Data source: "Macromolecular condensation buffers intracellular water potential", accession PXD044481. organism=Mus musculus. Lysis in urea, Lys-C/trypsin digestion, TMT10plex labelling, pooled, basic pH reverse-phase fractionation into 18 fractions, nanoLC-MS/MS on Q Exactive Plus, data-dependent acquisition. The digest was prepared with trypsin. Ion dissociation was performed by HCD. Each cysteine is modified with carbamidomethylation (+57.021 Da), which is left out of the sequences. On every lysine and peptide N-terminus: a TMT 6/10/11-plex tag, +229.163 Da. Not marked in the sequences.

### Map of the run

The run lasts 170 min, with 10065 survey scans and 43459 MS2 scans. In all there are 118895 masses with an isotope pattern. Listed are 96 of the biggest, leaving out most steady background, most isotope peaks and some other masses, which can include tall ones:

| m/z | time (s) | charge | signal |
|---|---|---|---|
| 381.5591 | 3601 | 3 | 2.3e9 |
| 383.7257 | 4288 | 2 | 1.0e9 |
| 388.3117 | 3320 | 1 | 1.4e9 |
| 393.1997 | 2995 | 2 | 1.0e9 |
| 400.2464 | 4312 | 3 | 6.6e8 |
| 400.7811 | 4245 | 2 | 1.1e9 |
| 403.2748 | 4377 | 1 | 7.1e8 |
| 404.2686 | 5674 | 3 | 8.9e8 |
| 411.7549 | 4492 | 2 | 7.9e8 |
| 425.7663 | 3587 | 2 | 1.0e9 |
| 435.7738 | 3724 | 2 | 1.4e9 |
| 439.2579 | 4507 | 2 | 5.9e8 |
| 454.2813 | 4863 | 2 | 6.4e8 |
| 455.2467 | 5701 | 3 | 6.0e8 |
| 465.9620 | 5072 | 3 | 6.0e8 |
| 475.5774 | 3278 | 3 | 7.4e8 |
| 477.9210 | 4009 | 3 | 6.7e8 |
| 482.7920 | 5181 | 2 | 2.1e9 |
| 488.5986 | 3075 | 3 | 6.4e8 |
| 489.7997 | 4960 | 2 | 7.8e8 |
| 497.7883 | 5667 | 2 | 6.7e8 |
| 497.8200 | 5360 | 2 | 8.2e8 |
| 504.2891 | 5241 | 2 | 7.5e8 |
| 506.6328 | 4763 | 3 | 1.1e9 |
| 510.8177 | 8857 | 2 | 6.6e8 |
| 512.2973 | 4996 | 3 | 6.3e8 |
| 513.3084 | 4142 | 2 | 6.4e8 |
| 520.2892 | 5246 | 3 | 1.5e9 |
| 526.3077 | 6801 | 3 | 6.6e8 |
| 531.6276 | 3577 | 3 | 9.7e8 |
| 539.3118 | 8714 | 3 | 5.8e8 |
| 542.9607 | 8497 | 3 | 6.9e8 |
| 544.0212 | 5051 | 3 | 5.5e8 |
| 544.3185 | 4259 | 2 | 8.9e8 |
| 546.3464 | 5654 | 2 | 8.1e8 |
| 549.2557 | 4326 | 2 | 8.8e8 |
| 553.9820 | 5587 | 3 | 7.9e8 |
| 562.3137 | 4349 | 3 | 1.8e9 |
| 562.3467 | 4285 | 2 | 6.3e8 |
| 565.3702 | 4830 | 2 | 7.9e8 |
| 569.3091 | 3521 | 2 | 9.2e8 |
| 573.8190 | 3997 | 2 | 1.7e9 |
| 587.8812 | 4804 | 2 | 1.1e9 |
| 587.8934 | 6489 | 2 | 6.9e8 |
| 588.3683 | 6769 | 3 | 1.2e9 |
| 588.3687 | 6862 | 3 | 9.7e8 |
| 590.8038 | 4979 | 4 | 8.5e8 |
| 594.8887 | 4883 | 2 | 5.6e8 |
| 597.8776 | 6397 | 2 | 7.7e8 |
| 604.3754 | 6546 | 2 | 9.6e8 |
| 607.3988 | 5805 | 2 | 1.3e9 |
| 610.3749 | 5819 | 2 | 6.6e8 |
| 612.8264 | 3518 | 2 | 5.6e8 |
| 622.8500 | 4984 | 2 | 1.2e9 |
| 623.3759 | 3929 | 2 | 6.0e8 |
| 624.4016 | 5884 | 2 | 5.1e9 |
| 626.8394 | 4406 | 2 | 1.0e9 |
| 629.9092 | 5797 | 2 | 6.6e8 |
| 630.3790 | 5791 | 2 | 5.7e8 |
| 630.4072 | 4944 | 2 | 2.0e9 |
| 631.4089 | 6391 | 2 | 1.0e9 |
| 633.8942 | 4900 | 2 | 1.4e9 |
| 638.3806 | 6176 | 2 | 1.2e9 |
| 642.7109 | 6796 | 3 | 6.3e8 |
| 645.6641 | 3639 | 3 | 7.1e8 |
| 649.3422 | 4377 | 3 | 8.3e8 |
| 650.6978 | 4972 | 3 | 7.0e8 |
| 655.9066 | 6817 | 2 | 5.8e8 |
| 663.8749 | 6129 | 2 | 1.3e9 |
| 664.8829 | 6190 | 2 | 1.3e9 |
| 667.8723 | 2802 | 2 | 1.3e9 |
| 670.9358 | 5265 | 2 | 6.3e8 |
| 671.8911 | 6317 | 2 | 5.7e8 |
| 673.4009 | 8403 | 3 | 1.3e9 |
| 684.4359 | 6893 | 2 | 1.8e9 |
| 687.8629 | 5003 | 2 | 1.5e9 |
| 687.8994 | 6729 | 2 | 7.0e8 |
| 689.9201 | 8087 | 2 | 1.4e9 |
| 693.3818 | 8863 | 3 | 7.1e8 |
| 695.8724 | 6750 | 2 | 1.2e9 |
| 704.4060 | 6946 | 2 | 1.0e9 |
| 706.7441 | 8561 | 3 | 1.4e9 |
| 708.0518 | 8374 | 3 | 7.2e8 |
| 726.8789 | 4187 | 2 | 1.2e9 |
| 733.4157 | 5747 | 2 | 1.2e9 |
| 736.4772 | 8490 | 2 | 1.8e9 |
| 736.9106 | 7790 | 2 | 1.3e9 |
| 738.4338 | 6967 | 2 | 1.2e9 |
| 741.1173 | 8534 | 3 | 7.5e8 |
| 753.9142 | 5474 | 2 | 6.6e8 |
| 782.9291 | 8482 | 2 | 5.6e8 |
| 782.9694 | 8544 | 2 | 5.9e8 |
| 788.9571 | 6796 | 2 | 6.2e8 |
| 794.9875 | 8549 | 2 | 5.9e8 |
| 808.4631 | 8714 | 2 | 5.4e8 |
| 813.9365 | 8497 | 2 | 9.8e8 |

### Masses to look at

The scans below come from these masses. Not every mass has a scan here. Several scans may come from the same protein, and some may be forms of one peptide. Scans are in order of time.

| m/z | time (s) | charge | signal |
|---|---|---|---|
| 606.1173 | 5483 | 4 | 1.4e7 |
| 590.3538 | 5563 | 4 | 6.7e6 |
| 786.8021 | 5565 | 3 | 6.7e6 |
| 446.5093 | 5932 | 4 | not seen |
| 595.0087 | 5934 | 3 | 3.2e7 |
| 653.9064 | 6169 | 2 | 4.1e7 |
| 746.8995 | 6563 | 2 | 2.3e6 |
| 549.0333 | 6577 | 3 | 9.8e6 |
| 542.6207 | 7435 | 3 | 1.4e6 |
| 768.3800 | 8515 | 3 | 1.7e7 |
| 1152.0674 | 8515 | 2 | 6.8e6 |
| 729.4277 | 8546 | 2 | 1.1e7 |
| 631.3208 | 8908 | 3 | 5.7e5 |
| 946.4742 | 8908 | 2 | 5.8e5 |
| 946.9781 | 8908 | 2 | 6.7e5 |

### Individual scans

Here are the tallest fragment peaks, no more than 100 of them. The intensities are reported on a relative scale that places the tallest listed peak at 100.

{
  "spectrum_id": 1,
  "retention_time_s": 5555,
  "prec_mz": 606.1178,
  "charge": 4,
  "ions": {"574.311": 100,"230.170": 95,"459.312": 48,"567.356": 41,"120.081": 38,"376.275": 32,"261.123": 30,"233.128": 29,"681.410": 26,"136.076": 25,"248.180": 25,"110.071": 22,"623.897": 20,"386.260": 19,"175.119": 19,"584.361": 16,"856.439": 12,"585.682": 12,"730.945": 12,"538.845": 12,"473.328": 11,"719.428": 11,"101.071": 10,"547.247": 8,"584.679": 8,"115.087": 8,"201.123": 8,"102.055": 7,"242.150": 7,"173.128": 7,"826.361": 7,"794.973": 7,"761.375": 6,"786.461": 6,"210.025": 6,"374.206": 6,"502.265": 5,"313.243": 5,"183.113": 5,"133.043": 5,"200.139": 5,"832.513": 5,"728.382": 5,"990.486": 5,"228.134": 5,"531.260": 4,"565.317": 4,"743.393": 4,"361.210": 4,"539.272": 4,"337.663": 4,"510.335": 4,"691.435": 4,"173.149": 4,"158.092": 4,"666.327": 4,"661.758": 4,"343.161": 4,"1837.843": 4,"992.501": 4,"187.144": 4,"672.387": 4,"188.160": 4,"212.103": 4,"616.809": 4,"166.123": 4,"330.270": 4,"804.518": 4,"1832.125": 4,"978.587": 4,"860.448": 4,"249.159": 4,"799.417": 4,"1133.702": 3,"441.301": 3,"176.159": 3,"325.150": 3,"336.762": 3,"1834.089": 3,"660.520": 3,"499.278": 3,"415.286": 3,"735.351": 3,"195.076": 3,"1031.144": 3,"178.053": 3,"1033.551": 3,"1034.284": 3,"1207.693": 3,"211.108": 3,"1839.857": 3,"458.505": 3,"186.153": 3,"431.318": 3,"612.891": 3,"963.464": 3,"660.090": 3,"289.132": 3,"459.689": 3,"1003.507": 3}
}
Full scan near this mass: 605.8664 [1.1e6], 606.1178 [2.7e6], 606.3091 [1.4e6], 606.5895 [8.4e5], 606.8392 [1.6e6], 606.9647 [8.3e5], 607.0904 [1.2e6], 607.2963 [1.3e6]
Fragment annotation: nothing assigned
Proposed peptide: unassigned

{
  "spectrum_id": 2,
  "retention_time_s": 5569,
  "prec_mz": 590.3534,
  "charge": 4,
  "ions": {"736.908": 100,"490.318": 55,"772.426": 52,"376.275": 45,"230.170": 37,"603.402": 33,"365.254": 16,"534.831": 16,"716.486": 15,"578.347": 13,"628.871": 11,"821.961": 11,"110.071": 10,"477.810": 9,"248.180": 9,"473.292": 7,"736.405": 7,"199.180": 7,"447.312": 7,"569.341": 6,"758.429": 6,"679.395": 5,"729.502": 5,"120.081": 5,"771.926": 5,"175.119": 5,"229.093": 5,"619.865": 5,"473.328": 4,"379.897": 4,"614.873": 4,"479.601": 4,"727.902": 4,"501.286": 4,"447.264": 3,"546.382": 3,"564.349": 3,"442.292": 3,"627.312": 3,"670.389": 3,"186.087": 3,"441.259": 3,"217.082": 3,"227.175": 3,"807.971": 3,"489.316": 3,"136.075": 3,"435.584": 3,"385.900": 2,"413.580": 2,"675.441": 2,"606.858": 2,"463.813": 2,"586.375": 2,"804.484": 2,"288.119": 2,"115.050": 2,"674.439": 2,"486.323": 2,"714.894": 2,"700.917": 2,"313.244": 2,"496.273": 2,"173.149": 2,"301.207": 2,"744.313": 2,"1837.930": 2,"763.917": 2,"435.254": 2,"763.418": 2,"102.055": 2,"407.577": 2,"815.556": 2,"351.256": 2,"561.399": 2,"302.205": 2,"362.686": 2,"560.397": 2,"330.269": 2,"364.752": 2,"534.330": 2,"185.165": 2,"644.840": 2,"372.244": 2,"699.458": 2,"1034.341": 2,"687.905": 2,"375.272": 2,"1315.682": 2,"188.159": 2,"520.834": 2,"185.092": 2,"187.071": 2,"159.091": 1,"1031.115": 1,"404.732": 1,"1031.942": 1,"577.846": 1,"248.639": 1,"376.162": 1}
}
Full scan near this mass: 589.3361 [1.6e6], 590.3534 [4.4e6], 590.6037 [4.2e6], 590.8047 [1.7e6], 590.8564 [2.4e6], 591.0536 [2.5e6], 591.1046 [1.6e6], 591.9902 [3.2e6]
Fragment annotation:
* 376.275 = y1 +K
* 490.318 = y2 +N
* 603.402 = y3 +L
* 302.205 = y3++
* 716.486 = y4 +L
* 815.556 = y5 +V
* 301.207 = b1 +A
* 372.244 = b2 +A
* 729.502 = b3 +K
* 365.254 = b3++
* 442.292 = b5++ +PG
* 477.810 = b6++ +A
* 534.831 = b7++ +N
* 578.347 = b8++ +S
* 628.871 = b9++ +T
* 679.395 = b10++ +T
* 736.908 = b11++ +D
* 772.426 = b12++ +A
* 821.961 = b13++ +V
* 473.292 = y2-NH3
* 586.375 = y3-NH3
* 699.458 = y4-NH3
* 569.341 = b8-H2O++
* 619.865 = b9-H2O++
* 670.389 = b10-H2O++
* 727.902 = b11-H2O++
* 763.418 = b12-H2O++
* 763.917 = b12-NH3++
* 186.087 = internal AN
* 187.071 = internal DA
* 199.180 = internal LL-CO
* 217.082 = internal TD
* 227.175 = internal LL
* 288.119 = internal TDA
* 230.170 = cleaved tag
Proposed peptide: AAKPGANSTTDAVLLNK
Probability correct: 99%
Source protein: Inositol 1,4,5-trisphosphate-gated calcium channel ITPR1 (Itpr1, P11881)

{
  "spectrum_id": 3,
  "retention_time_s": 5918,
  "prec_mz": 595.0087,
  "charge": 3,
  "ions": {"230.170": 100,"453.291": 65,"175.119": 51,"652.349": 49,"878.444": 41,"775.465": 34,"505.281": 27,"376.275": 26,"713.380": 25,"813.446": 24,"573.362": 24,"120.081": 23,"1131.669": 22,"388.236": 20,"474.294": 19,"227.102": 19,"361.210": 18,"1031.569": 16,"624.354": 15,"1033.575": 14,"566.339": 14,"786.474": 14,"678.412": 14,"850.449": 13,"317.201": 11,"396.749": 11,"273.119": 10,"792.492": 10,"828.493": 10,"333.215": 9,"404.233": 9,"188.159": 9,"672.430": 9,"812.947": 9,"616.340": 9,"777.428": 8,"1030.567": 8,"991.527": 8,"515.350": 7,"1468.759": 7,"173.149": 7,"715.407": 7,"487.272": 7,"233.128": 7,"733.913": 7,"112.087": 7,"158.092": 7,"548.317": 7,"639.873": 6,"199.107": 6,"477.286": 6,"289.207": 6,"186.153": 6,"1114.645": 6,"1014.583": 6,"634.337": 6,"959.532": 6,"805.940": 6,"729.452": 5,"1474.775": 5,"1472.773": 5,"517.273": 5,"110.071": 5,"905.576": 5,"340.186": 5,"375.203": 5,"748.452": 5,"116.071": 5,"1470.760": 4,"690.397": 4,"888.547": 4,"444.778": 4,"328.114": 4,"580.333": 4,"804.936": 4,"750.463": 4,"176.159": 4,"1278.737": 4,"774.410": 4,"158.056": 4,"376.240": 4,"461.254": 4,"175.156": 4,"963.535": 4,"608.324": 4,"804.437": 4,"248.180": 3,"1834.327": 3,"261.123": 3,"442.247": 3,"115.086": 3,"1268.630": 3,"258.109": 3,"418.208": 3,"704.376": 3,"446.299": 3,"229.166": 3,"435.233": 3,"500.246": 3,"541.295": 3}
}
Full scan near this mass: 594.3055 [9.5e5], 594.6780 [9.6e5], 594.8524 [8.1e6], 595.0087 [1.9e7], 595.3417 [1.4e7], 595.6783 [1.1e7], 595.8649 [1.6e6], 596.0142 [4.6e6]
Fragment annotation:
* 376.275 = y1 +K
* 792.492 = y4 +PYR
* 396.749 = y4++
* 905.576 = y5 +L
* 453.291 = y5++
* 1131.669 = y7 +PE
* 566.339 = y7++
* 1278.737 = y8 +F
* 639.873 = y8++
* 690.397 = y9++ +T
* 733.913 = y10++ +S
* 317.201 = b1 +S
* 404.233 = b2 +S
* 505.281 = b3 +T
* 652.349 = b4 +F
* 878.444 = b6 +PE
* 991.527 = b7 +L
* 704.376 = b10++ +PYR
* 515.350 = y2-NH3
* 678.412 = y3-NH3
* 775.465 = y4-NH3
* 388.236 = y4-NH3++
* 888.547 = y5-NH3
* 444.778 = y5-NH3++
* 1114.645 = y7-NH3
* 487.272 = b3-H2O
* 634.337 = b4-H2O
* 289.207 = a1
* 376.240 = a2
* 477.286 = a3
* 624.354 = a4
* 850.449 = a6
* 963.535 = a7
* 199.107 = internal PE-CO
* 227.102 = internal PE
* 233.128 = internal PY-CO
* 261.123 = internal PY
* 340.186 = internal PEL
* 112.087 = immonium R-NH3
* 120.081 = immonium F
* 230.170 = cleaved tag
Proposed peptide: SSTFPELPYRK
Probability correct: 99%
Source protein: Phenylalanine--tRNA ligase beta subunit (Farsb, Q9WUA2)

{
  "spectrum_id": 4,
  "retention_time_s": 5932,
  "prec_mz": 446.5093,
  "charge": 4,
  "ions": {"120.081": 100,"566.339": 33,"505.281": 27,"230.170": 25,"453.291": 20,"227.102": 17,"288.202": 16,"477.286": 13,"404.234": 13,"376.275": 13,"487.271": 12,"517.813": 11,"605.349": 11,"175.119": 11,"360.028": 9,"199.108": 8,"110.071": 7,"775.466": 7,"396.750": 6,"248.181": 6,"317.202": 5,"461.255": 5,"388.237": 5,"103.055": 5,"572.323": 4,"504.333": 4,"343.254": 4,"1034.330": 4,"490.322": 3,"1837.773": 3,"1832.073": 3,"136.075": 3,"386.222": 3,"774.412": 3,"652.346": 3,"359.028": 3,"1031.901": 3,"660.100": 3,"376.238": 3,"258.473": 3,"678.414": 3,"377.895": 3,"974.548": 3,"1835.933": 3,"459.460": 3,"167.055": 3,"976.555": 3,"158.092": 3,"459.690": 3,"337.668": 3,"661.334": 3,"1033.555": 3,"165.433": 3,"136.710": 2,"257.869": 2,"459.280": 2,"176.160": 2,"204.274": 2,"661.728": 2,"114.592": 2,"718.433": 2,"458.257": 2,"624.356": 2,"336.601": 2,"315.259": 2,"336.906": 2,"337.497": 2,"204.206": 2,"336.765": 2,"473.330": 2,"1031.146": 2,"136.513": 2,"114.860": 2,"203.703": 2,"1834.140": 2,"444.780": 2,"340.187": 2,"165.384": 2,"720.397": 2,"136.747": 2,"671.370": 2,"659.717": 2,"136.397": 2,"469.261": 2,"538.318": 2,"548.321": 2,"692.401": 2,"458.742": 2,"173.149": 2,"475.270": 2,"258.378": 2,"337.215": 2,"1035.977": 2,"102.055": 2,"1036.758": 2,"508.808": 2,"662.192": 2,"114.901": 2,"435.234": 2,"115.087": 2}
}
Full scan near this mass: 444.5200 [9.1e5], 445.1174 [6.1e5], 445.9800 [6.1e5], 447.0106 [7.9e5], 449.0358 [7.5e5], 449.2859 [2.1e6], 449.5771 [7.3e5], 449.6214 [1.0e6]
Same neutral mass as scan 3, at another charge and at about the same time. The peaks in common include scan 3's b1, b2, b3, b4, y1, y4++, y5++ and y7++.
Fragment annotation:
* 376.275 = y1 +K
* 396.750 = y4++ +PYR
* 453.291 = y5++ +L
* 517.813 = y6++ +E
* 566.339 = y7++ +P
* 377.895 = y7+++
* 317.202 = b1 +S
* 404.234 = b2 +S
* 505.281 = b3 +T
* 652.346 = b4 +F
* 678.414 = y3-NH3
* 775.466 = y4-NH3
* 388.237 = y4-NH3++
* 444.780 = y5-NH3++
* 508.808 = y6-H2O++
* 386.222 = b2-H2O
* 487.271 = b3-H2O
* 376.238 = a2
* 477.286 = a3
* 624.356 = a4
* 199.108 = internal PE-CO
* 227.102 = internal PE
* 340.187 = internal PEL
* 102.055 = immonium E
* 120.081 = immonium F
* 136.075 = immonium Y
* 230.170 = cleaved tag
Proposed peptide: SSTFPELPYRK
Probability correct: 99%
Source protein: Phenylalanine--tRNA ligase beta subunit (Farsb, Q9WUA2)

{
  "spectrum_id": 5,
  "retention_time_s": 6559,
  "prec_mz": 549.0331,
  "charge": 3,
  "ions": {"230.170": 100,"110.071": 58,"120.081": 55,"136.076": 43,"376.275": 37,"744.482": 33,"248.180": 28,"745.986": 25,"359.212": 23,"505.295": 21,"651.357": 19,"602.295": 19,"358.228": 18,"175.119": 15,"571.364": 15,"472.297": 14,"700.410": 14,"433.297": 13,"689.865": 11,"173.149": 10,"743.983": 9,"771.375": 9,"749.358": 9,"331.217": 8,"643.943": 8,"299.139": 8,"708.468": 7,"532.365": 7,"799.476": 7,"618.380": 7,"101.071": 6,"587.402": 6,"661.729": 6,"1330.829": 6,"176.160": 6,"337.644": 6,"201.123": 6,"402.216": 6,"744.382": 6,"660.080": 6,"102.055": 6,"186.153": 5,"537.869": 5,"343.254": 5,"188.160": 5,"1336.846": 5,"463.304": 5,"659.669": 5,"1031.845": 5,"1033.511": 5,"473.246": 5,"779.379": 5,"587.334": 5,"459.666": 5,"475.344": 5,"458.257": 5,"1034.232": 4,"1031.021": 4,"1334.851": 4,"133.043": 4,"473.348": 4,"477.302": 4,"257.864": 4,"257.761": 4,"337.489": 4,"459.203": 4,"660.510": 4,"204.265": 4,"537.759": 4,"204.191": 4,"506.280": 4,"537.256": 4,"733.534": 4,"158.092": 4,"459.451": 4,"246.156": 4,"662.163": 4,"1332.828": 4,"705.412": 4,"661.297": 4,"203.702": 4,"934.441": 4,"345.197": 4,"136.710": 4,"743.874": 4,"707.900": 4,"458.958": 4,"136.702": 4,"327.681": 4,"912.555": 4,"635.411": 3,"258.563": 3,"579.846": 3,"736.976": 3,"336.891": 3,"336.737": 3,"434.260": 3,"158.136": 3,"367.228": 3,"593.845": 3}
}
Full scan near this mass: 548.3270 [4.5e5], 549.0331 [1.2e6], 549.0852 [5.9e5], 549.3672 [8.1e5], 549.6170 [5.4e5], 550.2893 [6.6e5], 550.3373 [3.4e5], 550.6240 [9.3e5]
Fragment annotation:
* 376.275 = y1 +K
* 733.534 = y2 +K
* 473.348 = y4++ +VI
* 537.869 = y5++ +E
* 587.402 = y6++ +V
* 643.943 = y7++ +L
* 359.212 = b1 +E
* 472.297 = b2 +L
* 571.364 = b3 +V
* 700.410 = b4 +E
* 799.476 = b5 +V
* 912.555 = b6 +I
* 635.411 = b7++ +K
* 331.217 = a1
* 102.055 = immonium E
* 230.170 = cleaved tag
Proposed peptide: ELVEVIKK
Probability correct: 99%
Source protein: Inositol 1,4,5-trisphosphate-gated calcium channel ITPR1 (Itpr1, P11881)

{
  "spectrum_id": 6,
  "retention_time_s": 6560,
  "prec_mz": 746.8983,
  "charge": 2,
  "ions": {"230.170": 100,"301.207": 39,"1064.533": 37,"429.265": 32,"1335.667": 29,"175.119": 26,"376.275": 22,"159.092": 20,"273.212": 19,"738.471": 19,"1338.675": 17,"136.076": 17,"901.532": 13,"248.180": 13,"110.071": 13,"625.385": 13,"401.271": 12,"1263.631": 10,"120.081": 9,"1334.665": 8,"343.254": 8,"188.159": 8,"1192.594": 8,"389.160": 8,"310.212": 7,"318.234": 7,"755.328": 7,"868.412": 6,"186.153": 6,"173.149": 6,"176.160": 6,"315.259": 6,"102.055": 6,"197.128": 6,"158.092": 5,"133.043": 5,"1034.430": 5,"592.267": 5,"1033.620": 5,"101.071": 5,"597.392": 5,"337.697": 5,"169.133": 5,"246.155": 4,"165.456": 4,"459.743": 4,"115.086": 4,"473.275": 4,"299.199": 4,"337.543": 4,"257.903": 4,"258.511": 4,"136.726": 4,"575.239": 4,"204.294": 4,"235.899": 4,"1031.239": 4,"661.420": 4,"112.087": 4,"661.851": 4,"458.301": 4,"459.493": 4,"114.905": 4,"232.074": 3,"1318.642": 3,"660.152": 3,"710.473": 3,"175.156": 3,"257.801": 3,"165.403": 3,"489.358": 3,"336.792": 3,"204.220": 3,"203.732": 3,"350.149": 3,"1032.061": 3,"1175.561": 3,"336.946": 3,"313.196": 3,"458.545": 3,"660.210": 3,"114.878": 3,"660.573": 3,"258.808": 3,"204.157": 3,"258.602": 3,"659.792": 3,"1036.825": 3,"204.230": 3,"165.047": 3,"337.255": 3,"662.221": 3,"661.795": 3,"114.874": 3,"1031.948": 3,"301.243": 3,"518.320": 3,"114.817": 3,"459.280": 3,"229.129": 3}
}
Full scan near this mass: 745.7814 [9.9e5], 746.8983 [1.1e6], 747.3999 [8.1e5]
Fragment annotation:
* 175.119 = y1 +R
* 246.155 = y2 +A
* 592.267 = y4 +WC
* 755.328 = y5 +Y
* 868.412 = y6 +L
* 1064.533 = y8 +PV
* 1192.594 = y9 +Q
* 301.207 = b1 +A
* 429.265 = b2 +Q
* 625.385 = b4 +PV
* 738.471 = b5 +L
* 901.532 = b6 +Y
* 158.092 = y1-NH3
* 229.129 = y2-NH3
* 389.160 = y3-NH3
* 575.239 = y4-NH3
* 1175.561 = y9-NH3
* 273.212 = a1
* 401.271 = a2
* 597.392 = a4
* 710.473 = a5
* 310.212 = internal PVL
* 473.275 = internal PVLY
* 101.071 = immonium Q
* 112.087 = immonium R-NH3
* 133.043 = immonium C(cam)
* 136.076 = immonium Y
* 159.092 = immonium W
* 230.170 = cleaved tag
Proposed peptide: AQPVLYWCAR
Probability correct: 99%
Source protein: Inositol 1,4,5-trisphosphate-gated calcium channel ITPR1 (Itpr1, P11881)

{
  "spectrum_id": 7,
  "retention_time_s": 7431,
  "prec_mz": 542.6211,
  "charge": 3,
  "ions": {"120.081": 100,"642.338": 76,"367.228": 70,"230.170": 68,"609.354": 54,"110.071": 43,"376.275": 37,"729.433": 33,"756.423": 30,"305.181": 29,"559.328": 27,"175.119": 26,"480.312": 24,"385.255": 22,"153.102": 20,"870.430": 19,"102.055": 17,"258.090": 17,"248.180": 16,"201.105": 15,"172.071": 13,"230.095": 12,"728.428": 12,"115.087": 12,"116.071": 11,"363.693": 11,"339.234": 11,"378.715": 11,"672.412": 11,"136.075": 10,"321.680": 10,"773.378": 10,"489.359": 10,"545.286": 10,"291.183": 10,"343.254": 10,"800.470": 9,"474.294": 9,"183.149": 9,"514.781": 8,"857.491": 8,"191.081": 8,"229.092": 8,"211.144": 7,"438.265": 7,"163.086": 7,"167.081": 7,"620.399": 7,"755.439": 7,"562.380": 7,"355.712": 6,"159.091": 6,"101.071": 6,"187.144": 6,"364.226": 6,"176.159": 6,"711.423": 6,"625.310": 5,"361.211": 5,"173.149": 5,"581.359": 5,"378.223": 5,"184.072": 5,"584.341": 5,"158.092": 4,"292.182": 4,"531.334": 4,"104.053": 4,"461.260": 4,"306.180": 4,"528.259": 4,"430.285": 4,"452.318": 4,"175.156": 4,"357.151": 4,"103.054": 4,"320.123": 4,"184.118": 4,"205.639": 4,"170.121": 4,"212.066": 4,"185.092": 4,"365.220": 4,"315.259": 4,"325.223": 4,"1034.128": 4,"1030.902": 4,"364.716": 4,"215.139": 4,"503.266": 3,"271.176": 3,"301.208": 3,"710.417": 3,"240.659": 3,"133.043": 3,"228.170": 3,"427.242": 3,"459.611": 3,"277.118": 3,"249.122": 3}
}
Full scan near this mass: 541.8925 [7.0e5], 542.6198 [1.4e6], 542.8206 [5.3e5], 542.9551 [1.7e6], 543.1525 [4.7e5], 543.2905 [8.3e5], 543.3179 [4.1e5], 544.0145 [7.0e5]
Fragment annotation:
* 175.119 = y1 +R
* 385.255 = y3 +PL
* 545.286 = y4 +C
* 642.338 = y5 +P
* 773.378 = y6 +M
* 870.430 = y7 +P
* 367.228 = b1 +H
* 184.118 = b1++
* 480.312 = b2 +I
* 240.659 = b2++
* 609.354 = b3 +E
* 305.181 = b3++
* 756.423 = b4 +F
* 378.715 = b4++
* 427.242 = b5++ +P
* 158.092 = y1-NH3
* 271.176 = y2-NH3
* 528.259 = y4-NH3
* 625.310 = y5-NH3
* 339.234 = a1
* 452.318 = a2
* 581.359 = a3
* 728.428 = a4
* 183.149 = internal PL-CO
* 211.144 = internal PL
* 230.095 = internal PC-CO
* 249.122 = internal EF-CO
* 258.090 = internal PC
* 277.118 = internal EF
* 102.055 = immonium E
* 104.053 = immonium M
* 110.071 = immonium H
* 120.081 = immonium F
* 133.043 = immonium C(cam)
* 230.170 = cleaved tag
Proposed peptide: HIEFPMPCPLR
Probability correct: 99%
Source protein: Mitogen-activated protein kinase kinase kinase kinase 3 (Map4k3, Q99JP0)

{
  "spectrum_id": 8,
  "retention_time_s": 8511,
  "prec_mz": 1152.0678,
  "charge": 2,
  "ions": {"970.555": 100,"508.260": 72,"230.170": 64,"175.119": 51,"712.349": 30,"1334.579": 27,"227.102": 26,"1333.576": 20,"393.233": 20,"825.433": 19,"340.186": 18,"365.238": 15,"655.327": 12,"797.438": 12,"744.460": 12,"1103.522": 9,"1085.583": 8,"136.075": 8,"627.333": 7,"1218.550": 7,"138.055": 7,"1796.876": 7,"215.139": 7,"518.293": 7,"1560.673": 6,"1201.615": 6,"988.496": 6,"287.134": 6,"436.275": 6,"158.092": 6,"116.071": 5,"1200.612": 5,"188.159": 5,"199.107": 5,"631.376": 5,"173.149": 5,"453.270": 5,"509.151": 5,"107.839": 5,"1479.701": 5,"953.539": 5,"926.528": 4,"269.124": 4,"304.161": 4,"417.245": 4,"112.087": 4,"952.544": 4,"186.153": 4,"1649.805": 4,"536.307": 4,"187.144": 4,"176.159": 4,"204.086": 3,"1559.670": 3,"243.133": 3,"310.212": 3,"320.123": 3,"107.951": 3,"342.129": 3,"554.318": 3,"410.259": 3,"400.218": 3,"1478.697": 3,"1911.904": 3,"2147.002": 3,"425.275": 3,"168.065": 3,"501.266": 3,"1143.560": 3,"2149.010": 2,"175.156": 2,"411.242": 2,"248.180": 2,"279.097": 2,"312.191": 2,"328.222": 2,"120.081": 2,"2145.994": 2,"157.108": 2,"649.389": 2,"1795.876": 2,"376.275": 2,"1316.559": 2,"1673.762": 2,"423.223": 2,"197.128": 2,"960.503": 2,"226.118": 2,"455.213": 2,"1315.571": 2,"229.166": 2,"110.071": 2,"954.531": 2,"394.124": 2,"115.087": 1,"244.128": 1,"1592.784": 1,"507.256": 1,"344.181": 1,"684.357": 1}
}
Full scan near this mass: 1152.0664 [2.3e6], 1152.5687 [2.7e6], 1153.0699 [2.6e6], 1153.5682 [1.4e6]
Fragment annotation:
* 175.119 = y1 +R
* 304.161 = y2 +E
* 417.245 = y3 +L
* 518.293 = y4 +T
* 631.376 = y5 +I
* 744.460 = y6 +I
* 970.555 = y8 +PE
* 1085.583 = y9 +D
* 1200.612 = y10 +D
* 1478.697 = y12 +YD
* 1795.876 = y15 +FGI
* 393.233 = b1 +Y
* 508.260 = b2 +D
* 655.327 = b3 +F
* 712.349 = b4 +G
* 825.433 = b5 +I
* 988.496 = b6 +Y
* 1103.522 = b7 +D
* 1218.550 = b8 +D
* 1333.576 = b9 +D
* 1559.670 = b11 +PE
* 157.108 = y1-H2O
* 158.092 = y1-NH3
* 287.134 = y2-NH3
* 400.218 = y3-NH3
* 501.266 = y4-NH3
* 952.544 = y8-H2O
* 1315.571 = b9-H2O
* 365.238 = a1
* 627.333 = a3
* 684.357 = a4
* 797.438 = a5
* 960.503 = a6
* 1143.560 = precursor-NH3++
* 187.144 = internal IT-CO
* 197.128 = internal IT-H2O
* 199.107 = internal PE-CO
* 215.139 = internal IT
* 227.102 = internal PE
* 243.133 = internal EI
* 279.097 = internal YD
* 310.212 = internal IIT-H2O
* 320.123 = internal DFG
* 328.222 = internal IIT
* 340.186 = internal PEI
* 342.129 = internal DPE
* 344.181 = internal TLE
* 394.124 = internal YDD
* 453.270 = internal PEII
* 455.213 = internal DPEI
* 509.151 = internal YDDD
* 554.318 = internal PEIIT
* 112.087 = immonium R-NH3
* 120.081 = immonium F
* 136.075 = immonium Y
* 230.170 = cleaved tag
* 1201.615 = y10 isotope
* 1334.579 = b9 isotope
* 1479.701 = y12 isotope
* 1560.673 = b11 isotope
Proposed peptide: YDFGIYDDDPEIITLER
Probability correct: 99%
Source protein: DnaJ homolog subfamily C member 10 (Dnajc10, Q9DC23)

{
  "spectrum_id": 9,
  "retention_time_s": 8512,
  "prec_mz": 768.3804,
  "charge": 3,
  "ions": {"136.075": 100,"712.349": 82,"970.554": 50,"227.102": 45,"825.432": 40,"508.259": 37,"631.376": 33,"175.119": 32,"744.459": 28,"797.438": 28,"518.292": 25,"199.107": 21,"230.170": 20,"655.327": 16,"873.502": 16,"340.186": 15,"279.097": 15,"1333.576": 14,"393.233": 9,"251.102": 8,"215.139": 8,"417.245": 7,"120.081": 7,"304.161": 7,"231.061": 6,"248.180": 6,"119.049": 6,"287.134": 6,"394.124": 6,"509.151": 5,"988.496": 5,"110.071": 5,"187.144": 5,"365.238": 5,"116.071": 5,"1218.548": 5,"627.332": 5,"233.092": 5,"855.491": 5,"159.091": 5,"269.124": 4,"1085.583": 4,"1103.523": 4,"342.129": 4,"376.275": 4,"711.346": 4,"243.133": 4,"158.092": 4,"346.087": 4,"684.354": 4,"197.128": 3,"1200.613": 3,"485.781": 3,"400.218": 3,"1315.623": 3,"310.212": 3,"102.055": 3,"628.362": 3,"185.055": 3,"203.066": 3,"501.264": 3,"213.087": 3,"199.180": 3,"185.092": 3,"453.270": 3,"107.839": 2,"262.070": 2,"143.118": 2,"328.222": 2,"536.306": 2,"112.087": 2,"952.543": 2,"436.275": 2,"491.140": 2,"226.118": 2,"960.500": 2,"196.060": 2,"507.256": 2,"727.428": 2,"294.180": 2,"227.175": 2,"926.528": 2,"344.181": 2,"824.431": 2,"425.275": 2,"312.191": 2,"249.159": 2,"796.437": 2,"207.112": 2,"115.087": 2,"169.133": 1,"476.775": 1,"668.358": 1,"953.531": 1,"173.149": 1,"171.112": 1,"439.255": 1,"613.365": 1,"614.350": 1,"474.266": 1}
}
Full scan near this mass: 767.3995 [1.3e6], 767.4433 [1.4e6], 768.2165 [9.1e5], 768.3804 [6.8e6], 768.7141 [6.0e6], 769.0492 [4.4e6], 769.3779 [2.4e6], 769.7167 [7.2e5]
Same neutral mass as scan 8, at another charge and at about the same time. Shared peaks include scan 8's y2, y3, y4, y5, y6, y8, y9 and y10.
Fragment annotation:
* 175.119 = y1 +R
* 304.161 = y2 +E
* 417.245 = y3 +L
* 518.292 = y4 +T
* 631.376 = y5 +I
* 744.459 = y6 +I
* 873.502 = y7 +E
* 970.554 = y8 +P
* 485.781 = y8++
* 1085.583 = y9 +D
* 1200.613 = y10 +D
* 1315.623 = y11 +D
* 393.233 = b1 +Y
* 508.259 = b2 +D
* 655.327 = b3 +F
* 712.349 = b4 +G
* 825.432 = b5 +I
* 988.496 = b6 +Y
* 1103.523 = b7 +D
* 1218.548 = b8 +D
* 1333.576 = b9 +D
* 158.092 = y1-NH3
* 287.134 = y2-NH3
* 400.218 = y3-NH3
* 501.264 = y4-NH3
* 613.365 = y5-H2O
* 614.350 = y5-NH3
* 727.428 = y6-NH3
* 855.491 = y7-H2O
* 952.543 = y8-H2O
* 953.531 = y8-NH3
* 476.775 = y8-H2O++
* 365.238 = a1
* 627.332 = a3
* 684.354 = a4
* 797.438 = a5
* 960.500 = a6
* 143.118 = internal GI-CO
* 171.112 = internal GI
* 185.092 = internal DP-CO
* 187.144 = internal IT-CO
* 197.128 = internal IT-H2O
* 199.107 = internal PE-CO
* 199.180 = internal II-CO
* 203.066 = internal DD-CO
* 213.087 = internal DP
* 215.139 = internal IT
* 227.102 = internal PE
* 227.175 = internal II
* 231.061 = internal DD
* 243.133 = internal EI
* 251.102 = internal YD-CO
* 279.097 = internal YD
* 310.212 = internal IIT-H2O
* 328.222 = internal IIT
* 340.186 = internal PEI
* 342.129 = internal DPE
* 344.181 = internal TLE
* 346.087 = internal DDD
* 394.124 = internal YDD
* 453.270 = internal PEII
* 509.151 = internal YDDD
* 102.055 = immonium E
* 112.087 = immonium R-NH3
* 120.081 = immonium F
* 136.075 = immonium Y
* 230.170 = cleaved tag
Proposed peptide: YDFGIYDDDPEIITLER
Probability correct: 99%
Source protein: DnaJ homolog subfamily C member 10 (Dnajc10, Q9DC23)

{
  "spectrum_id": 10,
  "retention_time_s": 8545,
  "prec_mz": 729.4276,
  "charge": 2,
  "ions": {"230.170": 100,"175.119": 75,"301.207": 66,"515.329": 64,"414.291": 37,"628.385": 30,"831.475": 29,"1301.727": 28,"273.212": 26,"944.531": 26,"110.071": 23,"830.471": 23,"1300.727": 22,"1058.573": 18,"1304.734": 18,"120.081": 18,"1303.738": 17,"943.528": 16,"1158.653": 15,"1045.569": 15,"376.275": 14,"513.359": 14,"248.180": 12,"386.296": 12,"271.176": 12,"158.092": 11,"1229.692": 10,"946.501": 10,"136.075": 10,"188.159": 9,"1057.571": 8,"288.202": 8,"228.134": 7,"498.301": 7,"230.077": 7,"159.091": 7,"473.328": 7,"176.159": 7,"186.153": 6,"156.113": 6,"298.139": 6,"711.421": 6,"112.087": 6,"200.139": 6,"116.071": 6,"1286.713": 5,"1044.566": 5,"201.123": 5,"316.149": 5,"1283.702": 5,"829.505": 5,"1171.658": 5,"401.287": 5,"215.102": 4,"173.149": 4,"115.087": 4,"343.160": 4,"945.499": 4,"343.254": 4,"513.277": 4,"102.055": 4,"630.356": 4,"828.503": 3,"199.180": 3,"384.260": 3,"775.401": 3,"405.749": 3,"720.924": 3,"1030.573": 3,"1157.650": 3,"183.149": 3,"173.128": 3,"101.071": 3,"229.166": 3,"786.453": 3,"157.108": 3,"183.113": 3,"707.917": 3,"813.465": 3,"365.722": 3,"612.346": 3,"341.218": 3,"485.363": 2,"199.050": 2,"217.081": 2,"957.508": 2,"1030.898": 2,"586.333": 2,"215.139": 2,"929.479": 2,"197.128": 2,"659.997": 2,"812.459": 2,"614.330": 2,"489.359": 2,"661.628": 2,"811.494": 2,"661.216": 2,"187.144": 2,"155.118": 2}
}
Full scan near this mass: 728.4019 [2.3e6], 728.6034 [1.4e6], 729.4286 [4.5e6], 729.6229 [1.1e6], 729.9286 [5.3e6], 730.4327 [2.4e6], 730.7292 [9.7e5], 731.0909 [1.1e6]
Fragment annotation:
* 175.119 = y1 +R
* 288.202 = y2 +L
* 401.287 = y3 +L
* 515.329 = y4 +N
* 630.356 = y5 +D
* 830.471 = y7 +TV
* 945.499 = y8 +D
* 1044.566 = y9 +V
* 1157.650 = y10 +I
* 301.207 = b1 +A
* 414.291 = b2 +I
* 513.359 = b3 +V
* 628.385 = b4 +D
* 828.503 = b6 +TV
* 943.528 = b7 +D
* 1057.571 = b8 +N
* 157.108 = y1-H2O
* 158.092 = y1-NH3
* 271.176 = y2-NH3
* 384.260 = y3-NH3
* 498.301 = y4-NH3
* 612.346 = y5-H2O
* 812.459 = y7-H2O
* 711.421 = b5-H2O
* 273.212 = a1
* 386.296 = a2
* 485.363 = a3
* 173.128 = internal TV-CO
* 183.113 = internal TV-H2O
* 200.139 = internal NL-CO
* 201.123 = internal TV
* 215.102 = internal VD
* 217.081 = internal DT
* 228.134 = internal NL
* 230.077 = internal DN
* 298.139 = internal VDT-H2O
* 316.149 = internal VDT
* 341.218 = internal NLL
* 343.160 = internal DNL
* 112.087 = immonium R-NH3
* 230.170 = cleaved tag
Proposed peptide: AIVDTVDNLLR
Probability correct: 99%
Source protein: Adhesion G protein-coupled receptor L2 (Adgrl2, Q8JZZ7)

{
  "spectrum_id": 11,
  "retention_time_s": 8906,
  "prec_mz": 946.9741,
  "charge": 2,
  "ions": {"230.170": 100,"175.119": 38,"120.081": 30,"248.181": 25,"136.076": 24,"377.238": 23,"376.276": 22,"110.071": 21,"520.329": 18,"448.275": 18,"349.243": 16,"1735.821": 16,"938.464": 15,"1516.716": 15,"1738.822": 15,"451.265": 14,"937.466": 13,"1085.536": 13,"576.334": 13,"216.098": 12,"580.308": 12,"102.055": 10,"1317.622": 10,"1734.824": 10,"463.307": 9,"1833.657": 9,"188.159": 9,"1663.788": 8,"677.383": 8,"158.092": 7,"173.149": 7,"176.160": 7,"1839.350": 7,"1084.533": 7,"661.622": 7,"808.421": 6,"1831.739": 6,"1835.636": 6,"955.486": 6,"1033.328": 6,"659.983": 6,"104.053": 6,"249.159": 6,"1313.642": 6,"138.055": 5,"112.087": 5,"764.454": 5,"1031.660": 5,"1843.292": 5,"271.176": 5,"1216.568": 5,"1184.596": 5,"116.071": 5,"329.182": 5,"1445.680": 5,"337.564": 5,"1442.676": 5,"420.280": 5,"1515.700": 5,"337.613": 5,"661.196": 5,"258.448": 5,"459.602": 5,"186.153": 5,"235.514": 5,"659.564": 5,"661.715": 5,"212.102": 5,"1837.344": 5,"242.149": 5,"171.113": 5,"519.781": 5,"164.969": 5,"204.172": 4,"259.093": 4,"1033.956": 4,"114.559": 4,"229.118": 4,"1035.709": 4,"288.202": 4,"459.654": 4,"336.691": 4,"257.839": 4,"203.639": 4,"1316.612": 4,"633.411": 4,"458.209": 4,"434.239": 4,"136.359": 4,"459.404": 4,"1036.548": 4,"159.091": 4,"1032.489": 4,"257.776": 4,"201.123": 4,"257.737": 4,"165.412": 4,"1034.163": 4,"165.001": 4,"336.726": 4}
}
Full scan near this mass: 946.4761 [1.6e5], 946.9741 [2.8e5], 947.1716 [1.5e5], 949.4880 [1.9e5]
Fragment annotation:
* 175.119 = y1 +R
* 288.202 = y2 +L
* 451.265 = y3 +Y
* 580.308 = y4 +E
* 955.486 = y7 +FVE
* 1316.612 = y10 +TME
* 1515.700 = y12 +AQ
* 377.238 = b1 +F
* 448.275 = b2 +A
* 576.334 = b3 +Q
* 677.383 = b4 +T
* 808.421 = b5 +M
* 937.466 = b6 +E
* 1084.533 = b7 +F
* 158.092 = y1-NH3
* 271.176 = y2-NH3
* 434.239 = y3-NH3
* 938.464 = y7-NH3
* 349.243 = a1
* 420.280 = a2
* 102.055 = immonium E
* 104.053 = immonium M
* 112.087 = immonium R-NH3
* 120.081 = immonium F
* 136.076 = immonium Y
* 230.170 = cleaved tag
* 1085.536 = b7 isotope
* 1317.622 = y10 isotope
* 1516.716 = y12 isotope
Proposed peptide: FAQTMEFVEEYLR via the M+1 peak
Probability correct: 99%
Source protein: Inositol 1,4,5-trisphosphate-gated calcium channel ITPR1 (Itpr1, P11881)

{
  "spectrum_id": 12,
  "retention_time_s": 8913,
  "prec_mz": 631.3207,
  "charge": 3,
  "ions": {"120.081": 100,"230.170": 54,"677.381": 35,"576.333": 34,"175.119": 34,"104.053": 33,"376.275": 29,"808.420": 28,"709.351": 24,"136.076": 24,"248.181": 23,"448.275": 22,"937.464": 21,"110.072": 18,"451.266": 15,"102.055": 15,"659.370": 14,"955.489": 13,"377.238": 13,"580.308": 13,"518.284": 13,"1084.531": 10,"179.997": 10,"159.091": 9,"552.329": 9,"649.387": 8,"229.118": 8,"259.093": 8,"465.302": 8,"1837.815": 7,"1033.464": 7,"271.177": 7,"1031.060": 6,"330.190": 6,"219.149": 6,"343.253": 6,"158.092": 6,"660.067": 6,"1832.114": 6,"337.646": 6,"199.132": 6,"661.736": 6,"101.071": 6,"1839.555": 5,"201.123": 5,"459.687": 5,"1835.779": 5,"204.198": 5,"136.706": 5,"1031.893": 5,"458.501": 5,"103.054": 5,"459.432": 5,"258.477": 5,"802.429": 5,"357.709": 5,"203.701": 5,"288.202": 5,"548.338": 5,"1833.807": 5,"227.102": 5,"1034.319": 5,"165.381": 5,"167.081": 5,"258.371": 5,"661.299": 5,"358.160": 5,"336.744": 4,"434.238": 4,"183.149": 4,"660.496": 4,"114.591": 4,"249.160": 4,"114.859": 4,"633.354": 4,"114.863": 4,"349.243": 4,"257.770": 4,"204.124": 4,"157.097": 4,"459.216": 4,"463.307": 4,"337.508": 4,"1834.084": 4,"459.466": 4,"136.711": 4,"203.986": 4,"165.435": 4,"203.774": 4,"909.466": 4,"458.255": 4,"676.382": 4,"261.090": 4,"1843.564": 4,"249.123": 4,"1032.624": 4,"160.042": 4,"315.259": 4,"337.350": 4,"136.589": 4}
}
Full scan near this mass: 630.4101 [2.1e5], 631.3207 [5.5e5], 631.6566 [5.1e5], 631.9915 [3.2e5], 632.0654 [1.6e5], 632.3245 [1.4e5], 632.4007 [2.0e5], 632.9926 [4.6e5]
Fragment annotation:
* 175.119 = y1 +R
* 288.202 = y2 +L
* 451.266 = y3 +Y
* 580.308 = y4 +E
* 709.351 = y5 +E
* 955.489 = y7 +FV
* 377.238 = b1 +F
* 448.275 = b2 +A
* 576.333 = b3 +Q
* 677.381 = b4 +T
* 808.420 = b5 +M
* 937.464 = b6 +E
* 1084.531 = b7 +F
* 158.092 = y1-NH3
* 271.177 = y2-NH3
* 434.238 = y3-NH3
* 659.370 = b4-H2O
* 349.243 = a1
* 548.338 = a3
* 649.387 = a4
* 909.466 = a6
* 201.123 = internal VE-CO
* 229.118 = internal VE
* 259.093 = internal EE
* 261.090 = internal ME
* 358.160 = internal VEE
* 101.071 = immonium Q
* 102.055 = immonium E
* 104.053 = immonium M
* 120.081 = immonium F
* 136.076 = immonium Y
* 230.170 = cleaved tag
Proposed peptide: FAQTMEFVEEYLR
Probability correct: 99%
Source protein: Inositol 1,4,5-trisphosphate-gated calcium channel ITPR1 (Itpr1, P11881)

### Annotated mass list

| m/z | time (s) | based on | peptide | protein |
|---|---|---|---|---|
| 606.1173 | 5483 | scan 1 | no label | - |
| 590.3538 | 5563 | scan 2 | AAKPGANSTTDAVLLNK | Itpr1 |
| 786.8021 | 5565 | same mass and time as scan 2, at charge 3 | AAKPGANSTTDAVLLNK | Itpr1 |
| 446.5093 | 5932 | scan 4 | SSTFPELPYRK | Farsb |
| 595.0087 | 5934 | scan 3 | SSTFPELPYRK | Farsb |
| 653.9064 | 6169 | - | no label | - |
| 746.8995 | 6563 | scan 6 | AQPVLYWCAR | Itpr1 |
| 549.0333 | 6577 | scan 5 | ELVEVIKK | Itpr1 |
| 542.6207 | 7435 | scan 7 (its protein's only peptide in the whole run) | HIEFPMPCPLR | Map4k3 (rests on one peptide) |
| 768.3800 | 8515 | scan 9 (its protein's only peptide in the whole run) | YDFGIYDDDPEIITLER | Dnajc10 (rests on one peptide) |
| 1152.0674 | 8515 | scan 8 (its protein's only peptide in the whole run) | YDFGIYDDDPEIITLER | Dnajc10 (rests on one peptide) |
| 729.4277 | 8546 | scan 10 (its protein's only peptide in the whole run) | AIVDTVDNLLR | Adgrl2 (rests on one peptide) |
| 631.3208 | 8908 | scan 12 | FAQTMEFVEEYLR | Itpr1 |
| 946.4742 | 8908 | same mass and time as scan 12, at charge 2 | FAQTMEFVEEYLR | Itpr1 |
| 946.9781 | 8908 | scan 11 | FAQTMEFVEEYLR via the M+1 peak | Itpr1 |

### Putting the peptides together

- Scans 2, 5, 6, 11 and 12: 4 peptides of Inositol 1,4,5-trisphosphate-gated calcium channel ITPR1 (Itpr1, P11881). These scans cover residues 75-91, 833-845, 2119-2126 and 2261-2270 of its 2749 residues.